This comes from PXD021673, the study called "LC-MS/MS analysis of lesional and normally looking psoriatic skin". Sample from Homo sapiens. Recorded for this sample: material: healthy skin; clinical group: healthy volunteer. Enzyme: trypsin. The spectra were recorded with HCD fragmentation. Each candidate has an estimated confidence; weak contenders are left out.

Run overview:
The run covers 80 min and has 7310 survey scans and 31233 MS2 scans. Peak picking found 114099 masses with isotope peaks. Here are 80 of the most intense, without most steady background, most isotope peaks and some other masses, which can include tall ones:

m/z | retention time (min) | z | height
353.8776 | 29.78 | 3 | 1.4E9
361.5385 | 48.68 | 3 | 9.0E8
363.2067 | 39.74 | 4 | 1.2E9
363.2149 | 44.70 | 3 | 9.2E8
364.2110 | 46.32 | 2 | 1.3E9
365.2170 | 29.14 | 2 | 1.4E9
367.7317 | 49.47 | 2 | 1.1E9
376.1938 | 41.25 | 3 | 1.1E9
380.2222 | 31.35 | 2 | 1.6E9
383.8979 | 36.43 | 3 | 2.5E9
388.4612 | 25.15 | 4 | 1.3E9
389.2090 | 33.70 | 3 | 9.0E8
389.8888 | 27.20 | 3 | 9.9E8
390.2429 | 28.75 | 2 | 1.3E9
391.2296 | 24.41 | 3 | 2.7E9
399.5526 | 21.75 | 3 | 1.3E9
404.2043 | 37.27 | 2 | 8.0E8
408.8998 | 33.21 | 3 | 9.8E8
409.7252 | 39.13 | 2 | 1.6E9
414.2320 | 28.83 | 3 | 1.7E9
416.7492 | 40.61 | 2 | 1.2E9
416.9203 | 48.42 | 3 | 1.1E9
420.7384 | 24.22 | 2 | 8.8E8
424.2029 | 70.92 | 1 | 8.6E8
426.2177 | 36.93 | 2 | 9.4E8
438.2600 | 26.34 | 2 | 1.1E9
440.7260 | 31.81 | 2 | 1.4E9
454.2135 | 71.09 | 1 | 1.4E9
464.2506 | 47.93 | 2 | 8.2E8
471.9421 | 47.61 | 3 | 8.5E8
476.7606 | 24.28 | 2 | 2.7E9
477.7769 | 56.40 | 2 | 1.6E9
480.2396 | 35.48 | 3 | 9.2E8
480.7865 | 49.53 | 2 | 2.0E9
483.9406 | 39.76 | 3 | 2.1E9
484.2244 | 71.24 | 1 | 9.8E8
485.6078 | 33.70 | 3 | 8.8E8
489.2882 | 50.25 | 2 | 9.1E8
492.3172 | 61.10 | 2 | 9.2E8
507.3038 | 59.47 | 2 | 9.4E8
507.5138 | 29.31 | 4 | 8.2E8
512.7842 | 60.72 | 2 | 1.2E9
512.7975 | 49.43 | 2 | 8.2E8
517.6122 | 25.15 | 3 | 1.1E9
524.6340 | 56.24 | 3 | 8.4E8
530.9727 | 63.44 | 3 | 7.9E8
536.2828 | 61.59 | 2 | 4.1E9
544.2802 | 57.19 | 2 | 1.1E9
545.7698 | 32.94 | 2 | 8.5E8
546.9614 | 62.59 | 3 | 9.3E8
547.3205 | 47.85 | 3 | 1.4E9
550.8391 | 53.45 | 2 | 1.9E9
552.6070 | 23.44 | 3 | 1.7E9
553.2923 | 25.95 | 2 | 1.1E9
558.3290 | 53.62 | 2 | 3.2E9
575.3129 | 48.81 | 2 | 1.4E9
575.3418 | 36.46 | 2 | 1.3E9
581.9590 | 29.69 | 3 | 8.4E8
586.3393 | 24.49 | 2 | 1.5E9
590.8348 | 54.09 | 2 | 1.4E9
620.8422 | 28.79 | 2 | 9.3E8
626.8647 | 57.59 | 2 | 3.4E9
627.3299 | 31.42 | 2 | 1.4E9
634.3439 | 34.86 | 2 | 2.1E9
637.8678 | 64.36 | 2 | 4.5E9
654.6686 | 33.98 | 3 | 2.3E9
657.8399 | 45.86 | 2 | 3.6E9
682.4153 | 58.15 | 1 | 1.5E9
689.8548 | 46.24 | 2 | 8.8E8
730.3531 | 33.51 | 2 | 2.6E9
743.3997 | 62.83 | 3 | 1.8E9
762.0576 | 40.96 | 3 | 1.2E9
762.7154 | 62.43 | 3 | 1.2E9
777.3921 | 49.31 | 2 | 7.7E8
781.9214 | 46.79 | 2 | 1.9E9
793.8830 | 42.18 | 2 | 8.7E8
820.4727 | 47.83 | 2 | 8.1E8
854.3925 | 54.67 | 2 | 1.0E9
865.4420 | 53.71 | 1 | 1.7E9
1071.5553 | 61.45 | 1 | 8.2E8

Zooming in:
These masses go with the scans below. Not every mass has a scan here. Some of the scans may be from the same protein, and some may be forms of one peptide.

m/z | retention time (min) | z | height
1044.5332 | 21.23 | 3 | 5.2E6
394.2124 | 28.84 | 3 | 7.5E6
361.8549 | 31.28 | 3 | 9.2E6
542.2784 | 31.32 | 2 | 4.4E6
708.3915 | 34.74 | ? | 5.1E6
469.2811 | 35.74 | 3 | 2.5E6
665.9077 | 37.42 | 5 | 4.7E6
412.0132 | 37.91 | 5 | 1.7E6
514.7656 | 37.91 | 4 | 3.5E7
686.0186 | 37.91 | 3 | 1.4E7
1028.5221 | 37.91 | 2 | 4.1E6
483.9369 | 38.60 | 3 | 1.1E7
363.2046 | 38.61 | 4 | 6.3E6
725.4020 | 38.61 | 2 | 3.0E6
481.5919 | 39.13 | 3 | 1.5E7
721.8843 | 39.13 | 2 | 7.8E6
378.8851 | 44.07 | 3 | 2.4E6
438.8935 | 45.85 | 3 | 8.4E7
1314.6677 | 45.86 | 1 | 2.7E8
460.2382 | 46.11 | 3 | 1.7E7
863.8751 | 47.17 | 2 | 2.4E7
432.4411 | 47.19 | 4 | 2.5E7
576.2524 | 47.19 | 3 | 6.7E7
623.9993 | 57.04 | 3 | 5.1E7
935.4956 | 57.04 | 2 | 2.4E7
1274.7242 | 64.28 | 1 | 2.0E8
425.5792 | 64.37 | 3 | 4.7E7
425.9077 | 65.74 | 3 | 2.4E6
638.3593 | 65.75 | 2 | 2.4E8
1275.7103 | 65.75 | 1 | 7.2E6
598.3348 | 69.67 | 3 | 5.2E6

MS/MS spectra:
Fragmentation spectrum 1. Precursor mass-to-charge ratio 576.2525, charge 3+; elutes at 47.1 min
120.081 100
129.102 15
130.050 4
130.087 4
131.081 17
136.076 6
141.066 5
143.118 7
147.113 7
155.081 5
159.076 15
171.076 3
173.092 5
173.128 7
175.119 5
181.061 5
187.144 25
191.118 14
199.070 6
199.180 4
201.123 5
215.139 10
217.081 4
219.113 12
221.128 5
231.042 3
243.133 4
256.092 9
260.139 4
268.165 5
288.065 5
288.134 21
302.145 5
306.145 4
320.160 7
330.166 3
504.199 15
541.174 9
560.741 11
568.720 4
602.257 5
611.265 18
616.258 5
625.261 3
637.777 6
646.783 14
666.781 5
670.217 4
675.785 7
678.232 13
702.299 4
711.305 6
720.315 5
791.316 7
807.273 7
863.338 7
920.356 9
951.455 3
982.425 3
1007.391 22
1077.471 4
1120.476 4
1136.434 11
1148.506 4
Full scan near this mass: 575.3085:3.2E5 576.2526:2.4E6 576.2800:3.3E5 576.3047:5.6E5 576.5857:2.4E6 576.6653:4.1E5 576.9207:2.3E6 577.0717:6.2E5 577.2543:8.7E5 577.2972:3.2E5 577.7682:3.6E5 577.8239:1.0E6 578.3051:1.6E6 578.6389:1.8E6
Ions assigned: 147.11 y1 +K, 670.22 y3 +C(gsh)D, 807.27 y4 +H, 920.36 y5 +L, 1136.43 y7 +SE, 568.72 y7^2, 625.26 y8^2 +L, 675.79 y9^2 +T, 711.31 y10^2 +A, 159.08 b2 +GT, 306.15 b3 +F, 129.10 y1-18, 130.09 y1-17, 616.26 y8-18^2, 666.78 y9-18^2, 702.30 y10-18^2, 141.07 b2-18, 288.13 b3-18, 131.08 a2, 155.08 int. AT-18, 173.09 int. AT, 173.13 int. LS-28, 187.14 int. TL-28, 191.12 int. FA-28, 199.07 int. SE-18, 201.12 int. LS, 215.14 int. TL, 217.08 int. SE, 219.11 int. FA, 243.13 int. EL, 320.16 int. TFA, 330.17 int. LSE, 120.08 Imm-F
Possible sequences:
1) GTFATLSELHC(gsh)DK (85%)
2) GTFATLESLHC(gsh)DK (5%)
The peaks leave doubt about the order of one residue pair.
Source protein: Hemoglobin subunit beta (HBB, P68871) (or a close relative)

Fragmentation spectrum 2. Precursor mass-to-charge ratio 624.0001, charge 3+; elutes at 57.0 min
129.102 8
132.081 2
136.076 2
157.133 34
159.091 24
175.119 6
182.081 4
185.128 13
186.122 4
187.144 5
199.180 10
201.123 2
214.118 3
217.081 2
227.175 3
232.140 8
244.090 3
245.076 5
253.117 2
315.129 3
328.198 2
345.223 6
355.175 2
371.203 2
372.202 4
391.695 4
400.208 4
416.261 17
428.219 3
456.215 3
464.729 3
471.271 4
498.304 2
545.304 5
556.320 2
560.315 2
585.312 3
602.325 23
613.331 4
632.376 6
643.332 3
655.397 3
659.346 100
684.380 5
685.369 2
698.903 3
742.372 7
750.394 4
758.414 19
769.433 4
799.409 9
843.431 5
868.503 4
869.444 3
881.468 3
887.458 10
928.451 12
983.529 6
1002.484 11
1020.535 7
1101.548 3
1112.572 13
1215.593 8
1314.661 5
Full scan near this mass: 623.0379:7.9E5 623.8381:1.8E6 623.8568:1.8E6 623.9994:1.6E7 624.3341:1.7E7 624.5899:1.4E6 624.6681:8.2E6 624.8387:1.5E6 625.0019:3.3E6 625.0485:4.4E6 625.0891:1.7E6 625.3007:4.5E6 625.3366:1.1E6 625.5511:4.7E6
Ions assigned: 175.12 y1 +R, 232.14 y2 +G, 345.22 y3 +L, 416.26 y4 +A, 545.30 y5 +E, 602.33 y6 +G, 659.35 y7 +G, 758.41 y8 +V, 887.46 y9 +E, 1002.48 y10 +D, 1101.55 y11 +V, 1215.59 y12 +N, 1314.66 y13 +V, 750.39 y15^2 +GK, 843.43 y16^2 +W, 185.13 b2 +AL, 371.20 b3 +W, 556.32 b5 +GK, 655.40 b6 +V, 328.20 b6^2, 769.43 b7 +N, 868.50 b8 +V, 983.53 b9 +D, 1112.57 b10 +E, 869.44 y9-18, 157.13 a2, 186.12 int. GK, 214.12 int. VN, 217.08 int. DE-28, 244.09 int. GGE, 245.08 int. DE, 315.13 int. GGEA, 372.20 int. WGK, 471.27 int. WGKV, 159.09 Imm-W
Possible sequences:
1) ALWGKVNVDEVGGEALGR (99%)
Source protein: Hemoglobin subunit beta (HBB, P68871) (or a close relative)

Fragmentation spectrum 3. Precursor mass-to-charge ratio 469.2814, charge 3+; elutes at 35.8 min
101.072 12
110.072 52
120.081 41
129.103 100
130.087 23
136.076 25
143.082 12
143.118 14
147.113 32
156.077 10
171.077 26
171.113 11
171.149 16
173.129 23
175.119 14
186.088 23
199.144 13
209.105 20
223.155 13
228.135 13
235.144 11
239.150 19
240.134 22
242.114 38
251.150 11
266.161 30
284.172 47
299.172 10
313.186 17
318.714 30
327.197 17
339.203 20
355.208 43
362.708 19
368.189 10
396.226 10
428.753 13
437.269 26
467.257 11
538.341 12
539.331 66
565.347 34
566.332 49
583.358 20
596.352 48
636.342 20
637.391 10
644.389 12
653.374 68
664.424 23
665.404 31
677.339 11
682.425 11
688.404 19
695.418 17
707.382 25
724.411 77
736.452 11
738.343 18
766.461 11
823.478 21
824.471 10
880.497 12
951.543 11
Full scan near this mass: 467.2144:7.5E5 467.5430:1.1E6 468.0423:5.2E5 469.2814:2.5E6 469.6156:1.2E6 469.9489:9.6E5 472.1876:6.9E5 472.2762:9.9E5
Ions assigned: 147.11 y1 +K, 284.17 y2 +H, 355.21 y3 +A, 539.33 y5 +AL, 653.37 y6 +N, 724.41 y7 +A, 362.71 y7^2, 823.48 y8 +V, 880.50 y9 +G, 951.54 y10 +A, 583.36 b6, 682.43 b7 +V, 129.10 y1-18, 130.09 y1-17, 266.16 y2-18, 636.34 y6-17, 707.38 y7-17, 239.15 b2-18, 240.13 b2-17, 339.20 b3-17, 565.35 b6-18, 566.33 b6-17, 665.40 b7-17, 101.07 a1, 143.12 int. VA-28, 171.11 int. VA, 171.15 int. VV-28, 186.09 int. AN, 199.14 int. VV, 209.11 int. AH, 228.14 int. VAG, 299.17 int. NAL, 110.07 Imm-H
Possible sequences:
1) QKVVAGVANALAHK (99%)
Source protein: Hemoglobin subunit beta (HBB, P68871) (or a close relative)

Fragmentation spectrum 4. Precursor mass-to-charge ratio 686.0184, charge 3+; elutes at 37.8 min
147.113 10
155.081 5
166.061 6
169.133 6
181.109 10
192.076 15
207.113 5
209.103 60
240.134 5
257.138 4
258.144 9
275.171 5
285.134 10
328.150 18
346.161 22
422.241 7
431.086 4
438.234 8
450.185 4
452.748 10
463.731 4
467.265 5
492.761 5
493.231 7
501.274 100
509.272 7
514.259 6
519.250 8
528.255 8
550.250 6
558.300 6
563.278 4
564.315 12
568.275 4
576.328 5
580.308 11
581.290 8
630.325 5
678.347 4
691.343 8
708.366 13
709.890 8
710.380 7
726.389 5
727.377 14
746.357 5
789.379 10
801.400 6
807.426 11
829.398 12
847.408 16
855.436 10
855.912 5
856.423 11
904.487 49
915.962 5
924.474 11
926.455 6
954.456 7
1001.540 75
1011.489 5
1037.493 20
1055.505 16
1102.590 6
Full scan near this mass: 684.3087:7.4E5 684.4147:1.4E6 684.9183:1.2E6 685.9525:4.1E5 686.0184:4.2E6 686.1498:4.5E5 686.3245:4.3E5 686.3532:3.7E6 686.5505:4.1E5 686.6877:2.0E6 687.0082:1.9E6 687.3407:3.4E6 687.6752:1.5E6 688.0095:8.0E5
Ions assigned: 147.11 y1 +K, 275.17 y2 +Q, 438.23 y3 +Y, 509.27 y4 +A, 580.31 y5 +A, 708.37 y6 +Q, 904.49 y8 +PV, 452.75 y8^2, 1001.54 y9 +P, 501.27 y9^2, 1102.59 y10 +T, 924.47 y16^2, 209.10 b2 +AH, 346.16 b3 +H, 493.23 b4 +F, 550.25 b5 +G, 678.35 b6 +K, 954.46 b8 +EF, 1055.51 b9 +T, 528.26 b9^2, 258.14 y2-17, 563.28 y5-17, 691.34 y6-17, 492.76 y9-17^2, 915.96 y16-17^2, 328.15 b3-18, 789.38 b7-18, 1037.49 b9-18, 519.25 b9-18^2, 801.40 b15-17^2, 181.11 a2, 257.14 int. HF-28, 285.13 int. HF, 422.24 int. PPVQ, 564.32 int. PPVQAA, 630.33 int. PVQAAY
Possible sequences:
1) AHHFGKEFTPPVQAAYQK (99%)
Source protein: Hemoglobin subunit beta (HBB, P68871) (or a close relative)

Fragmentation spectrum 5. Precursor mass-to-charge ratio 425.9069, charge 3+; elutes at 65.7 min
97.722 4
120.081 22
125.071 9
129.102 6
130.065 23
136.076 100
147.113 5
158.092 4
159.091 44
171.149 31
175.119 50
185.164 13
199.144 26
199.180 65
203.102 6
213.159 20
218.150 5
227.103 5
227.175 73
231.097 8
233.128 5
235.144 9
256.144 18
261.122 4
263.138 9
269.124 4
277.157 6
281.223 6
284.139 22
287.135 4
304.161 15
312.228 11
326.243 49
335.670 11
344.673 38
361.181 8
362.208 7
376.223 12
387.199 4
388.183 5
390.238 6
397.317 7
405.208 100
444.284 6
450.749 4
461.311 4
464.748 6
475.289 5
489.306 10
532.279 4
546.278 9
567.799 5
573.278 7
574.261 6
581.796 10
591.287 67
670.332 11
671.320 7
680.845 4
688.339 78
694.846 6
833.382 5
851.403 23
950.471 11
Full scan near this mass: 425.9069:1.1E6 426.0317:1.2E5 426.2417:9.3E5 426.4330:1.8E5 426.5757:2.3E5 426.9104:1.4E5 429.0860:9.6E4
Ions assigned: 175.12 y1 +R, 304.16 y2 +Q(deam), 405.21 y3 +T, 591.29 y4 +W, 688.34 y5 +P, 344.67 y5^2, 851.40 y6 +Y, 950.47 y7 +V, 227.18 b2 +LL, 326.24 b3 +V, 158.09 y1-17, 287.14 y2-17, 387.20 y3-18, 388.18 y3-17, 573.28 y4-18, 574.26 y4-17, 670.33 y5-18, 335.67 y5-18^2, 199.18 a2, 171.15 int. VV-28, 185.16 int. LV-28, 199.14 int. VV, 203.10 int. TQ(deam)-28, 213.16 int. LV, 231.10 int. TQ(deam), 233.13 int. YP-28, 235.14 int. VY-28, 256.14 int. PW-28, 261.12 int. YP, 263.14 int. VY, 284.14 int. PW, 312.23 int. LVV, 362.21 int. VVY, 475.29 int. LVVY, 136.08 Imm-Y, 159.09 Imm-W
Possible sequences:
1) LLVVYPWTQ(deam)R (99%)
Source protein: Hemoglobin subunit beta (HBB, P68871) (or a close relative)

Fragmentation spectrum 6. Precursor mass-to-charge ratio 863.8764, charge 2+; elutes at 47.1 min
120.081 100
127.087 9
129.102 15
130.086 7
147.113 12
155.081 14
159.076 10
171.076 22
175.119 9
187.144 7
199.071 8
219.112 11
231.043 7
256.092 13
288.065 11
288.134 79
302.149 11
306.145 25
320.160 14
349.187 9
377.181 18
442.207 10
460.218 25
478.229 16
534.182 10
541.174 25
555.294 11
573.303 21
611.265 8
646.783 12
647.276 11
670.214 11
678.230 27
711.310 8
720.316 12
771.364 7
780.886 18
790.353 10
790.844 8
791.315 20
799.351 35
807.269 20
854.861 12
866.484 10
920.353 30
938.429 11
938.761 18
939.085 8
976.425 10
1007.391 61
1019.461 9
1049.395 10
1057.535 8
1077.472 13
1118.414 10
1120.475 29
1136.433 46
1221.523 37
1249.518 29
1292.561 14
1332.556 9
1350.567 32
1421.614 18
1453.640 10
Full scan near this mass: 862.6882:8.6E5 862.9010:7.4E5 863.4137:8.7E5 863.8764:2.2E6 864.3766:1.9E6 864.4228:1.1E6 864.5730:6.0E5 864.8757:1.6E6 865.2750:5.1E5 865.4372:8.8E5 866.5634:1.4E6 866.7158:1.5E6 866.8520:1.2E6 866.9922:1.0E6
The same neutral mass as scan 1, in a different charge state and at about the same time. Shared peaks include scan 1's b2, b3, y1, y3, y4, y5, y7 and y10^2.
Ions assigned: 147.11 y1 +K, 670.21 y3 +C(gsh)D, 807.27 y4 +H, 920.35 y5 +L, 1049.40 y6 +E, 1136.43 y7 +S, 1249.52 y8 +L, 1350.57 y9 +T, 1421.61 y10 +A, 711.31 y10^2, 159.08 b2 +GT, 306.15 b3 +F, 377.18 b4 +A, 478.23 b5 +T, 1057.54 b10, 129.10 y1-18, 130.09 y1-17, 1118.41 y7-18, 1332.56 y9-18, 288.13 b3-18, 460.22 b5-18, 573.30 b6-18, 349.19 a4, 854.86 precursor-18^2, 219.11 int. FA, 302.15 int. TFA-18, 320.16 int. TFA, 120.08 Imm-F
Possible sequences:
1) GTFATLSELHC(gsh)DK (85%)
Source protein: Hemoglobin subunit beta (HBB, P68871) (or a close relative)

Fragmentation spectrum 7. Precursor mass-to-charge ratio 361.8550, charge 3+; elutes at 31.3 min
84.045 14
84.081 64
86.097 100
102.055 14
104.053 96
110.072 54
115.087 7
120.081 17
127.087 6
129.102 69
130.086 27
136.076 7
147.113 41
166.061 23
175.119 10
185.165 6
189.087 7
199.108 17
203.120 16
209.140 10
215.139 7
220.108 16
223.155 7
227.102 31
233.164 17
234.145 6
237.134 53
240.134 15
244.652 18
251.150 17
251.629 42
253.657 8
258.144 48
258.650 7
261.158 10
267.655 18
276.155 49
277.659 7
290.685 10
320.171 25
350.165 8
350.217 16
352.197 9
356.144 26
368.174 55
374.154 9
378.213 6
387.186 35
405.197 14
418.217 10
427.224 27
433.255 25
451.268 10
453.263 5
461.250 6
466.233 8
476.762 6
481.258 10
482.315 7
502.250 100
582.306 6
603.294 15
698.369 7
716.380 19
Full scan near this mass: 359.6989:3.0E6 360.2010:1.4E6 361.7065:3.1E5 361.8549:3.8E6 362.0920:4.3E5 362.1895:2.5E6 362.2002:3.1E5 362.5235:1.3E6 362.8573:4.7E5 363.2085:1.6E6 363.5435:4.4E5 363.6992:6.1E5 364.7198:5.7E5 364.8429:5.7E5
Ions assigned: 147.11 y1 +K, 276.16 y2 +E, 405.20 y3 +E, 502.25 y4 +P, 251.63 y4^2, 603.29 y5 +T, 716.38 y6 +L, 427.22 y7^2 +H, 476.76 y8^2 +V, 368.17 b3 +MVH, 481.26 b4 +L, 582.31 b5 +T, 129.10 y1-18, 130.09 y1-17, 258.14 y2-18, 387.19 y3-18, 698.37 y6-18, 418.22 y7-18^2, 350.17 b3-18, 203.12 a2, 453.26 a4, 199.11 int. TP, 209.14 int. VH-28, 215.14 int. LT, 223.16 int. HL-28, 227.10 int. PE, 237.13 int. VH, 251.15 int. HL, 350.22 int. VHL, 352.20 int. HLT, 356.14 int. PEE, 451.27 int. VHLT, 84.05 Imm-E-18, 84.08 Imm-K-17, 86.10 Imm-L/I, 102.06 Imm-E, 104.05 Imm-M, 110.07 Imm-H
Possible sequences:
1) MVHLTPEEK (99%)
Source protein: Hemoglobin subunit beta (HBB, P68871) (or a close relative)

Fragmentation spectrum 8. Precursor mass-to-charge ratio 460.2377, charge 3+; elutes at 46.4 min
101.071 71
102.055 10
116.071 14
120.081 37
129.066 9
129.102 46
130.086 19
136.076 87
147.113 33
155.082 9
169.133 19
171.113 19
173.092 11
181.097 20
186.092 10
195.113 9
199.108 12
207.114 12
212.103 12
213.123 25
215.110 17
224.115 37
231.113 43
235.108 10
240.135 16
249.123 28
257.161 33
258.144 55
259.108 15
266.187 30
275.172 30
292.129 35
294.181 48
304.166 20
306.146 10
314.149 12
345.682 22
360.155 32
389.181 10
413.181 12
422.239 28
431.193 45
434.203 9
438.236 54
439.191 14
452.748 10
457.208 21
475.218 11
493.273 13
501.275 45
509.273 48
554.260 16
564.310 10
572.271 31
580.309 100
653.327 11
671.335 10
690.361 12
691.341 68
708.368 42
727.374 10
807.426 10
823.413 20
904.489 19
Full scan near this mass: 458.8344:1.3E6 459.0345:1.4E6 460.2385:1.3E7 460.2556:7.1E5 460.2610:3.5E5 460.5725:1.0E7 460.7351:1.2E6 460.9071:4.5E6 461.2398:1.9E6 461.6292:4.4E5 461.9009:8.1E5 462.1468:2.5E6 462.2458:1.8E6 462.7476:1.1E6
Compared with scan 4, this peptide measures about 677.34 Da lighter. Recurring here: scan 4's y2, y3, y4, y5, y6, y8, y8^2 and y9^2.
Ions assigned: 147.11 y1 +K, 275.17 y2 +Q, 438.24 y3 +Y, 509.27 y4 +A, 580.31 y5 +A, 708.37 y6 +Q, 904.49 y8 +PV, 452.75 y8^2, 501.28 y9^2 +P, 475.22 b4, 572.27 b5 +P, 671.34 b6 +V, 129.10 y1-18, 130.09 y1-17, 257.16 y2-18, 258.14 y2-17, 691.34 y6-17, 259.11 b2-18, 360.16 b3-18, 457.21 b4-18, 554.26 b5-18, 653.33 b6-18, 102.06 a1, 249.12 a2, 171.11 int. TP-28, 181.10 int. TP-18, 195.11 int. PP, 199.11 int. TP, 207.11 int. AY-28, 235.11 int. AY, 292.13 int. YQ, 294.18 int. PPV, 306.15 int. AAY, 422.24 int. PPVQ, 434.20 int. QAAY, 493.27 int. PPVQA, 564.31 int. PPVQAA, 101.07 Imm-Q, 120.08 Imm-F, 136.08 Imm-Y
Possible sequences:
1) EFTPPVQAAYQK (99%)
Source protein: Hemoglobin subunit beta (HBB, P68871) (or a close relative)

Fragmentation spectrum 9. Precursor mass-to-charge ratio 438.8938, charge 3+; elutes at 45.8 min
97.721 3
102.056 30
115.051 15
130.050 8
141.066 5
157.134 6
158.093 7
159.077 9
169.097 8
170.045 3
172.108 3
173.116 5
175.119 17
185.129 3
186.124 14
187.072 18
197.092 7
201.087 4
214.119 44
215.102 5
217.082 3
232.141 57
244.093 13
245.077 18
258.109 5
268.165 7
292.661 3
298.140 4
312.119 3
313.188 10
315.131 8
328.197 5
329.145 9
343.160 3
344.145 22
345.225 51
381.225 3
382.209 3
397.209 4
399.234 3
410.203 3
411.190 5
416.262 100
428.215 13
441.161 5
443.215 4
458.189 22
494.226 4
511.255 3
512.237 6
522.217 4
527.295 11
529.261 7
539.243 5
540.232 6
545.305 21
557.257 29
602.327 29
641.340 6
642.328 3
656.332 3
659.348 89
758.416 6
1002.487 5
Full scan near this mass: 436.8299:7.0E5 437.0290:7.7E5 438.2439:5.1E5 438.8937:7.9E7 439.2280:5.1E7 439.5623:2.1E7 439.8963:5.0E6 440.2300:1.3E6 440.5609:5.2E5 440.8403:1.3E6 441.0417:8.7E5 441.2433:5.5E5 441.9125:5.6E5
Relative to scan 2, the neutral mass is about 555.32 Da lighter. Recurring here: that scan's y2, y3, y4, y5, y6, y7, y8 and y10. Shifted by that mass: that scan's b7 to 214.12 (b2 here), b8 to 313.19 (b3 here), b9 to 428.22 (b4 here), b10 to 557.26 (b5 here).
Ions assigned: 175.12 y1 +R, 232.14 y2 +G, 345.23 y3 +L, 173.12 y3^2, 416.26 y4 +A, 545.31 y5 +E, 602.33 y6 +G, 659.35 y7 +G, 758.42 y8 +V, 1002.49 y10 +DE, 214.12 b2 +VN, 313.19 b3 +V, 428.22 b4 +D, 557.26 b5 +E, 656.33 b6 +V, 158.09 y1-17, 328.20 y3-17, 399.23 y4-17, 527.30 y5-18, 292.66 y6-18^2, 641.34 y7-18, 197.09 b2-17, 410.20 b4-18, 411.19 b4-17, 539.24 b5-18, 540.23 b5-17, 186.12 a2, 529.26 a5, 115.05 int. GG, 157.13 int. AL-28, 159.08 int. GE-28, 185.13 int. AL, 187.07 int. GE, 201.09 int. EA, 215.10 int. VD, 217.08 int. DE-28, 244.09 int. GGE, 245.08 int. DE, 258.11 int. GEA, 315.13 int. GGEA, 329.15 int. NVD, 343.16 int. EVGG, 344.15 int. VDE, 443.22 int. VDEV, 458.19 int. NVDE, 102.06 Imm-E
Possible sequences:
1) VNVDEVGGEALGR (99%)
Source protein: Hemoglobin subunit beta (HBB, P68871) (or a close relative)

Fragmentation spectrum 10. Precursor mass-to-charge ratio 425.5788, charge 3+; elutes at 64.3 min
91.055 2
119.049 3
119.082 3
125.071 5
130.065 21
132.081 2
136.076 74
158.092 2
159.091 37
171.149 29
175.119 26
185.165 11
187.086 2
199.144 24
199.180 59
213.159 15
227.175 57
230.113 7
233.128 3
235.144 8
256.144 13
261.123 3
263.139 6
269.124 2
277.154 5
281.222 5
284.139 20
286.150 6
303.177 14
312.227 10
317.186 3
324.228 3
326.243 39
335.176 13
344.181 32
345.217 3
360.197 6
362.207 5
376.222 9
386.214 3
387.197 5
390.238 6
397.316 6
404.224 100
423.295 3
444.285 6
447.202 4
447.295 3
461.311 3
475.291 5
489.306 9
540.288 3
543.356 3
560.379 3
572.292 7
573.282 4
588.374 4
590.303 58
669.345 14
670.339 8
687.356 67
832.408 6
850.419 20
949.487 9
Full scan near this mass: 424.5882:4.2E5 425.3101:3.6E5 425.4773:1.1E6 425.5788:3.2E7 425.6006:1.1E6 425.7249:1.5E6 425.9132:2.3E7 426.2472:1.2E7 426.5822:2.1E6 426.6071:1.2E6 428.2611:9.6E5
Compared with scan 5, this peptide measures about 0.98 Da lighter. Shared peaks include that scan's b2, b3 and y1. Moved by the same mass, divided by the ion's charge: scan 5's y2 to 303.18, y3 to 404.22, y4 to 590.30, y5 to 687.36, y5^2 to 344.18.
Ions assigned: 175.12 y1 +R, 303.18 y2 +Q, 404.22 y3 +T, 590.30 y4 +W, 687.36 y5 +P, 344.18 y5^2, 850.42 y6 +Y, 949.49 y7 +V, 227.18 b2 +LL, 326.24 b3 +V, 588.37 b5 +VY, 158.09 y1-17, 286.15 y2-17, 386.21 y3-18, 387.20 y3-17, 572.29 y4-18, 573.28 y4-17, 669.35 y5-18, 335.18 y5-18^2, 832.41 y6-18, 199.18 a2, 560.38 a5, 171.15 int. VV-28, 185.17 int. LV-28, 199.14 int. VV, 213.16 int. LV, 230.11 int. TQ, 233.13 int. YP-28, 235.14 int. VY-28, 256.14 int. PW-28, 261.12 int. YP, 263.14 int. VY, 284.14 int. PW, 312.23 int. LVV, 362.21 int. VVY, 447.20 int. YPW, 475.29 int. LVVY, 136.08 Imm-Y, 159.09 Imm-W
Possible sequences:
1) LLVVYPWTQR (99%)
Source protein: Hemoglobin subunit beta (HBB, P68871) (or a close relative)

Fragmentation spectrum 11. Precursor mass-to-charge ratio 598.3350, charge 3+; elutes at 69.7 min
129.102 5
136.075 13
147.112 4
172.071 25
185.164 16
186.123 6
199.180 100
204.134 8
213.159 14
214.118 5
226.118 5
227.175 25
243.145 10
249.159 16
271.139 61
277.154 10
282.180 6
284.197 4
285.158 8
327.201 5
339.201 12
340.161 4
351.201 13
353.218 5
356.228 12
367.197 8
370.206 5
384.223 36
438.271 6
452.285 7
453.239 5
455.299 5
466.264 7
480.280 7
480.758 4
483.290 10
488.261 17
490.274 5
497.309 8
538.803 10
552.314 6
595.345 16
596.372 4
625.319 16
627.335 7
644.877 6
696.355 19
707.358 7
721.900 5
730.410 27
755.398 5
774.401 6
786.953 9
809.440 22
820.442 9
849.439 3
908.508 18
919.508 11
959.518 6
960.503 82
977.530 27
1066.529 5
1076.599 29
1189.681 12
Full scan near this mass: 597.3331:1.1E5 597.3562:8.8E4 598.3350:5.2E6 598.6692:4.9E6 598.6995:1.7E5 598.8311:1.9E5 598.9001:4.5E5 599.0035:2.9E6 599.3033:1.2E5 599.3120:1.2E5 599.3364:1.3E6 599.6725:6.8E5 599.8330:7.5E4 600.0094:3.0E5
Ions assigned: nothing assigned
Possible sequences: not identified

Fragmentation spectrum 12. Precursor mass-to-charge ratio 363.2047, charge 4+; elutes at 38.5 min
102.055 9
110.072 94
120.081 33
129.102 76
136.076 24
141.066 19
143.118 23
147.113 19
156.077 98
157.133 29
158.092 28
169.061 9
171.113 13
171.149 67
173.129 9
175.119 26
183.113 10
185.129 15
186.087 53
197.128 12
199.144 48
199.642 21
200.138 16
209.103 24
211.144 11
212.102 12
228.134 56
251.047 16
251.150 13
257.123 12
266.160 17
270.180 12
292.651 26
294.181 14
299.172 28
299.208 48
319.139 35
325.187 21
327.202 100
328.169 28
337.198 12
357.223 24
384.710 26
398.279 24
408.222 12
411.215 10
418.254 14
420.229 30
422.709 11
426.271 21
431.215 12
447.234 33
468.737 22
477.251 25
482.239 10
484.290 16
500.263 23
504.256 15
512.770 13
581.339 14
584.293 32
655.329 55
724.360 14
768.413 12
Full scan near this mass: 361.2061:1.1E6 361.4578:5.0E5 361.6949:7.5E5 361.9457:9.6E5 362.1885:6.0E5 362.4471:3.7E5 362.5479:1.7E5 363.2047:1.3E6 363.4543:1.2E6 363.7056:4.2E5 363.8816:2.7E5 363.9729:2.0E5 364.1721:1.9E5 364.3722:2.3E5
Ions assigned: 156.08 y1 +H, 319.14 y2 +Y, 447.23 y3 +K, 584.29 y4 +H, 292.65 y4^2, 655.33 y5 +A, 328.17 y5^2, 768.41 y6 +L, 384.71 y6^2, 420.23 y7^2 +A, 477.25 y8^2 +N, 512.77 y9^2 +A, 199.14 b2 +VV, 270.18 b3 +A, 327.20 b4 +G, 426.27 b5 +V, 468.74 y8-17^2, 504.26 y9-17^2, 171.15 a2, 299.21 a4, 143.12 int. VA-28, 157.13 int. AL-28, 158.09 int. AN-28, 171.11 int. VA, 185.13 int. AL, 186.09 int. AN, 209.10 int. AH, 228.13 int. VAG, 257.12 int. ANA, 266.16 int. HK, 299.17 int. NAL, 337.20 int. AHK, 500.26 int. AHKY, 110.07 Imm-H, 136.08 Imm-Y
Possible sequences:
1) VVAGVANALAHKYH (99%)
Source protein: Hemoglobin subunit beta (HBB, P68871) (or a close relative)

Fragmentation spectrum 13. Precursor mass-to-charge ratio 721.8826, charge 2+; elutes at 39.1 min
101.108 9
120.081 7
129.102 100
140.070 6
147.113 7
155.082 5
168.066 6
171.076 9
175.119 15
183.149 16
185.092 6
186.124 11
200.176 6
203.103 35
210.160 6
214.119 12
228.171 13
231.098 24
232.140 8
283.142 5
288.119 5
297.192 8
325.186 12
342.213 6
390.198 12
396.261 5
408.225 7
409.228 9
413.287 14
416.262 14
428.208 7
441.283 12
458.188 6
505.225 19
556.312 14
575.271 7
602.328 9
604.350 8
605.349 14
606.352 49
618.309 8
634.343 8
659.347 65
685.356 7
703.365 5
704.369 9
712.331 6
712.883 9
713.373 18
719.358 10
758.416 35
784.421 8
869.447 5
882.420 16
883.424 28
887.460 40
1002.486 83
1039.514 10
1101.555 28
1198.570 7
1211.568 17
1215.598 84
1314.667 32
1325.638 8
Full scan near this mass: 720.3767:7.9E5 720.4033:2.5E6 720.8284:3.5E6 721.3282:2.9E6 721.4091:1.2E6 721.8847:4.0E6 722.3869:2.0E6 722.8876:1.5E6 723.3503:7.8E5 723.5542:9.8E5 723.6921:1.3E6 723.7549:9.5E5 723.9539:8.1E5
Compared with scan 9, the neutral mass is about 128.09 Da heavier. Recurring here: that scan's y1, y2, y4, y6, y7, y8 and y10. Shifted by that mass: scan 9's b2 to 342.21 (b3 here), b3 to 441.28 (b4 here), b4 to 556.31 (b5 here), b5 to 685.36 (b6 here), b6 to 784.42 (b7 here).
Ions assigned: 175.12 y1 +R, 232.14 y2 +G, 416.26 y4 +AL, 602.33 y6 +GE, 659.35 y7 +G, 758.42 y8 +V, 887.46 y9 +E, 1002.49 y10 +D, 1101.56 y11 +V, 1215.60 y12 +N, 1314.67 y13 +V, 228.17 b2 +KV, 342.21 b3 +N, 441.28 b4 +V, 556.31 b5 +D, 685.36 b6 +E, 784.42 b7 +V, 869.45 y9-18, 1198.57 y12-17, 210.16 b2-18, 325.19 b3-17, 101.11 a1, 200.18 a2, 413.29 a4, 712.88 precursor-18^2, 713.37 precursor-17^2, 186.12 int. VN-28, 214.12 int. VN, 458.19 int. NVDE
Possible sequences:
1) KVNVDEVGGEALGR (99%)
Source protein: Hemoglobin subunit beta (HBB, P68871) (or a close relative)

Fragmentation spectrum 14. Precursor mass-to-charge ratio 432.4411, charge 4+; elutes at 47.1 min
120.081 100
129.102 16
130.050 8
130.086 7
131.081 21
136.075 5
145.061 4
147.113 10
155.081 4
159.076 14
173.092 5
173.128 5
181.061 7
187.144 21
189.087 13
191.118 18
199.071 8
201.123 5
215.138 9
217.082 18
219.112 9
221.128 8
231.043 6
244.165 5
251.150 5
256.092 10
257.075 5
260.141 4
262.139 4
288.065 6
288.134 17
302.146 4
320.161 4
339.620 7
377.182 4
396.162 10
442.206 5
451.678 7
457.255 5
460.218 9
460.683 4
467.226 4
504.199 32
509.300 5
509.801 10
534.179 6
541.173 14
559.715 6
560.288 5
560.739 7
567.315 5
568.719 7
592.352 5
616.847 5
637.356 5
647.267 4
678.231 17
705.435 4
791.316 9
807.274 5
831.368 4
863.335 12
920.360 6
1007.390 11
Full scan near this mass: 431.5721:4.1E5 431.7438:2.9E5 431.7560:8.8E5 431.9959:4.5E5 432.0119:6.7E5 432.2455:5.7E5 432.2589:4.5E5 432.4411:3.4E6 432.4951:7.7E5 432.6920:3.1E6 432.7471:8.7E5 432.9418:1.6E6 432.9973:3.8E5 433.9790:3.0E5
Same neutral mass as scan 1, at another charge and at about the same time. The peaks in common include scan 1's b2, y1, y4, y5 and y7^2.
Ions assigned: 147.11 y1 +K, 262.14 y2 +D, 807.27 y4 +HC(gsh), 920.36 y5 +L, 460.68 y5^2, 568.72 y7^2 +SE, 159.08 b2 +GT, 377.18 b4 +FA, 129.10 y1-18, 130.09 y1-17, 451.68 y5-18^2, 559.72 y7-18^2, 288.13 b3-18, 460.22 b5-18, 131.08 a2, 320.16 int. TFA, 467.23 int. SELH, 120.08 Imm-F
Possible sequences:
1) GTFATLSELHC(gsh)DK (85%)
Source protein: Hemoglobin subunit beta (HBB, P68871) (or a close relative)

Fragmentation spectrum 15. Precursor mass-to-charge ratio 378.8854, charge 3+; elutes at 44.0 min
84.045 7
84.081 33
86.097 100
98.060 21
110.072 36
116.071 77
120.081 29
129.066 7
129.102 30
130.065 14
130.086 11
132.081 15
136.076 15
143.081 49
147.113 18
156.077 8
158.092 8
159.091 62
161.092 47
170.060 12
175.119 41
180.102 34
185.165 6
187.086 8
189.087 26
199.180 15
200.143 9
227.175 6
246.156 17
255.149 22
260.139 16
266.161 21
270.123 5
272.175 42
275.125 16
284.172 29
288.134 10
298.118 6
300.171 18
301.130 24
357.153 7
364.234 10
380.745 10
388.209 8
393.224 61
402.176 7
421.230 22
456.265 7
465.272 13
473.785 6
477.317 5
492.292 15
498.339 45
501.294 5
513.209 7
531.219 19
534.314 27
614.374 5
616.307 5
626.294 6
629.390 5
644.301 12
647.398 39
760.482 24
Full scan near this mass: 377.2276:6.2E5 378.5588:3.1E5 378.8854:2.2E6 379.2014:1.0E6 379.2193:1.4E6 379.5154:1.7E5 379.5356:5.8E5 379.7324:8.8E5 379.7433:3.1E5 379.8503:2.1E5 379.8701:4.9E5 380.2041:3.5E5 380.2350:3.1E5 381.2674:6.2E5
Ions assigned: 147.11 y1 +K, 284.17 y2 +H, 421.23 y3 +H, 534.31 y4 +L, 647.40 y5 +I, 760.48 y6 +L, 380.75 y6^2, 473.79 y7^2 +W, 189.09 b2 +ST, 129.10 y1-18, 130.09 y1-17, 266.16 y2-18, 465.27 y7-17^2, 357.15 b3-18, 161.09 a2, 364.23 int. ILH, 388.21 int. LHH, 477.32 int. LILH, 501.29 int. ILHH, 84.08 Imm-K-17, 86.10 Imm-L/I, 110.07 Imm-H, 159.09 Imm-W
Possible sequences:
1) STWLILHHK (99%)
Source protein: Cytochrome b5 (CYB5A, P00167)

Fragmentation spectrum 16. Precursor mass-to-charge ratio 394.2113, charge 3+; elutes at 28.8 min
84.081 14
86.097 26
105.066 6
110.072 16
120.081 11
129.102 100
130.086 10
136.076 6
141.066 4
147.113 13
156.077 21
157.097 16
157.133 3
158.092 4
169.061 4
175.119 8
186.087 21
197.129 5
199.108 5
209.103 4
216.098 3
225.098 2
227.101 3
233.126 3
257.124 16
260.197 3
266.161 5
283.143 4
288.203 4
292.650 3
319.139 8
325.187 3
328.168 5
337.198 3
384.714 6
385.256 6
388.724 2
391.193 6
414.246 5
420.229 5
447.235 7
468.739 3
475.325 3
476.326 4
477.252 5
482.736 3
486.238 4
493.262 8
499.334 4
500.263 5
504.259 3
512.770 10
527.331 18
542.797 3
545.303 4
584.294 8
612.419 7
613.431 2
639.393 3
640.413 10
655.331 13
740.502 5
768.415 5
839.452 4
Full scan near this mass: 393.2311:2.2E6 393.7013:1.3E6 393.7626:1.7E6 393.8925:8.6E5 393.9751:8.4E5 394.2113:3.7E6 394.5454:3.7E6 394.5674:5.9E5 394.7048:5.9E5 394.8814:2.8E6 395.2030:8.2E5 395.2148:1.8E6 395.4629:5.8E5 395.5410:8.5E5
Against scan 12, the neutral mass is about 269.18 Da lighter. The peaks in common include scan 12's y4^2, y5, y5^2, y6, y6^2, y7^2, y8^2 and y9^2. Shifted by that mass: that scan's b5 to 157.10 (b2 here).
Ions assigned: 156.08 y1 +H, 319.14 y2 +Y, 447.24 y3 +K, 584.29 y4 +H, 292.65 y4^2, 655.33 y5 +A, 328.17 y5^2, 768.42 y6 +L, 384.71 y6^2, 839.45 y7 +A, 420.23 y7^2, 477.25 y8^2 +N, 512.77 y9^2 +A, 157.10 b2 +GV, 468.74 y8-17^2, 504.26 y9-17^2, 129.10 a2, 158.09 int. AN-28, 186.09 int. AN, 209.10 int. AH, 257.12 int. ANA, 266.16 int. HK, 337.20 int. AHK, 500.26 int. AHKY, 84.08 Imm-K-17, 86.10 Imm-L/I, 110.07 Imm-H, 136.08 Imm-Y
Possible sequences:
1) GVANALAHKYH (99%)
Source protein: Hemoglobin subunit beta (HBB, P68871) (or a close relative)

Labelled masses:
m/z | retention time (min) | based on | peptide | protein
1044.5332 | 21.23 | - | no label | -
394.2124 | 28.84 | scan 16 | GVANALAHKYH | HBB (or a close relative)
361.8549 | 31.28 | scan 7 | MVHLTPEEK | HBB (or a close relative)
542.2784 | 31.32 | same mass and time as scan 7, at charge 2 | MVHLTPEEK | HBB (or a close relative)
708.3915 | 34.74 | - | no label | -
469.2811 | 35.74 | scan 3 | QKVVAGVANALAHK | HBB (or a close relative)
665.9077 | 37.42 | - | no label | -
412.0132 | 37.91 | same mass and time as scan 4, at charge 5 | AHHFGKEFTPPVQAAYQK | HBB (or a close relative)
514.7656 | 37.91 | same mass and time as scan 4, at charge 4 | AHHFGKEFTPPVQAAYQK | HBB (or a close relative)
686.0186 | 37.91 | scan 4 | AHHFGKEFTPPVQAAYQK | HBB (or a close relative)
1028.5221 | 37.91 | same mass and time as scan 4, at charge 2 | AHHFGKEFTPPVQAAYQK | HBB (or a close relative)
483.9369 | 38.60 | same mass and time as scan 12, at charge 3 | VVAGVANALAHKYH | HBB (or a close relative)
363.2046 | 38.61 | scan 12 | VVAGVANALAHKYH | HBB (or a close relative)
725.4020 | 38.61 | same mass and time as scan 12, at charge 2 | VVAGVANALAHKYH | HBB (or a close relative)
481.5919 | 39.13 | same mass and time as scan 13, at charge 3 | KVNVDEVGGEALGR | HBB (or a close relative)
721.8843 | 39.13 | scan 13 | KVNVDEVGGEALGR | HBB (or a close relative)
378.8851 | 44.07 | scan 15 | STWLILHHK | CYB5A
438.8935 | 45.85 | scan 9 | VNVDEVGGEALGR | HBB (or a close relative)
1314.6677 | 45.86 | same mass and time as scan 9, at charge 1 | VNVDEVGGEALGR | HBB (or a close relative)
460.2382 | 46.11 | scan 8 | EFTPPVQAAYQK | HBB (or a close relative)
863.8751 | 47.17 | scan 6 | GTFATLSELHC(gsh)DK | HBB (or a close relative)
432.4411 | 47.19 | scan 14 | GTFATLSELHC(gsh)DK | HBB (or a close relative)
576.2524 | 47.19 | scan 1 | GTFATLSELHC(gsh)DK | HBB (or a close relative)
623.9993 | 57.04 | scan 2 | ALWGKVNVDEVGGEALGR | HBB (or a close relative)
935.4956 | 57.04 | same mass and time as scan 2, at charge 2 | ALWGKVNVDEVGGEALGR | HBB (or a close relative)
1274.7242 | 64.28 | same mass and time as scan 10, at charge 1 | LLVVYPWTQR | HBB (or a close relative)
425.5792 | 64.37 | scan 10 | LLVVYPWTQR | HBB (or a close relative)
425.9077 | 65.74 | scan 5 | LLVVYPWTQ(deam)R | HBB (or a close relative)
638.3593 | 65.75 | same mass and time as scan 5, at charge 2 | LLVVYPWTQ(deam)R | HBB (or a close relative)
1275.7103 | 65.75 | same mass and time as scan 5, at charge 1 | LLVVYPWTQ(deam)R | HBB (or a close relative)
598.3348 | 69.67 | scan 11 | no label | -

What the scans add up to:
- Scans 1, 2, 3, 4, 5, 6, 7, 8, 9, 10, 12, 13, 14 and 16: 11 peptides of Hemoglobin subunit beta (HBB, P68871). These scans cover residues 1-9, 14-41, 84-96 and 116-147 of its 147 residues. 5 of the peptides could also come from a close relative.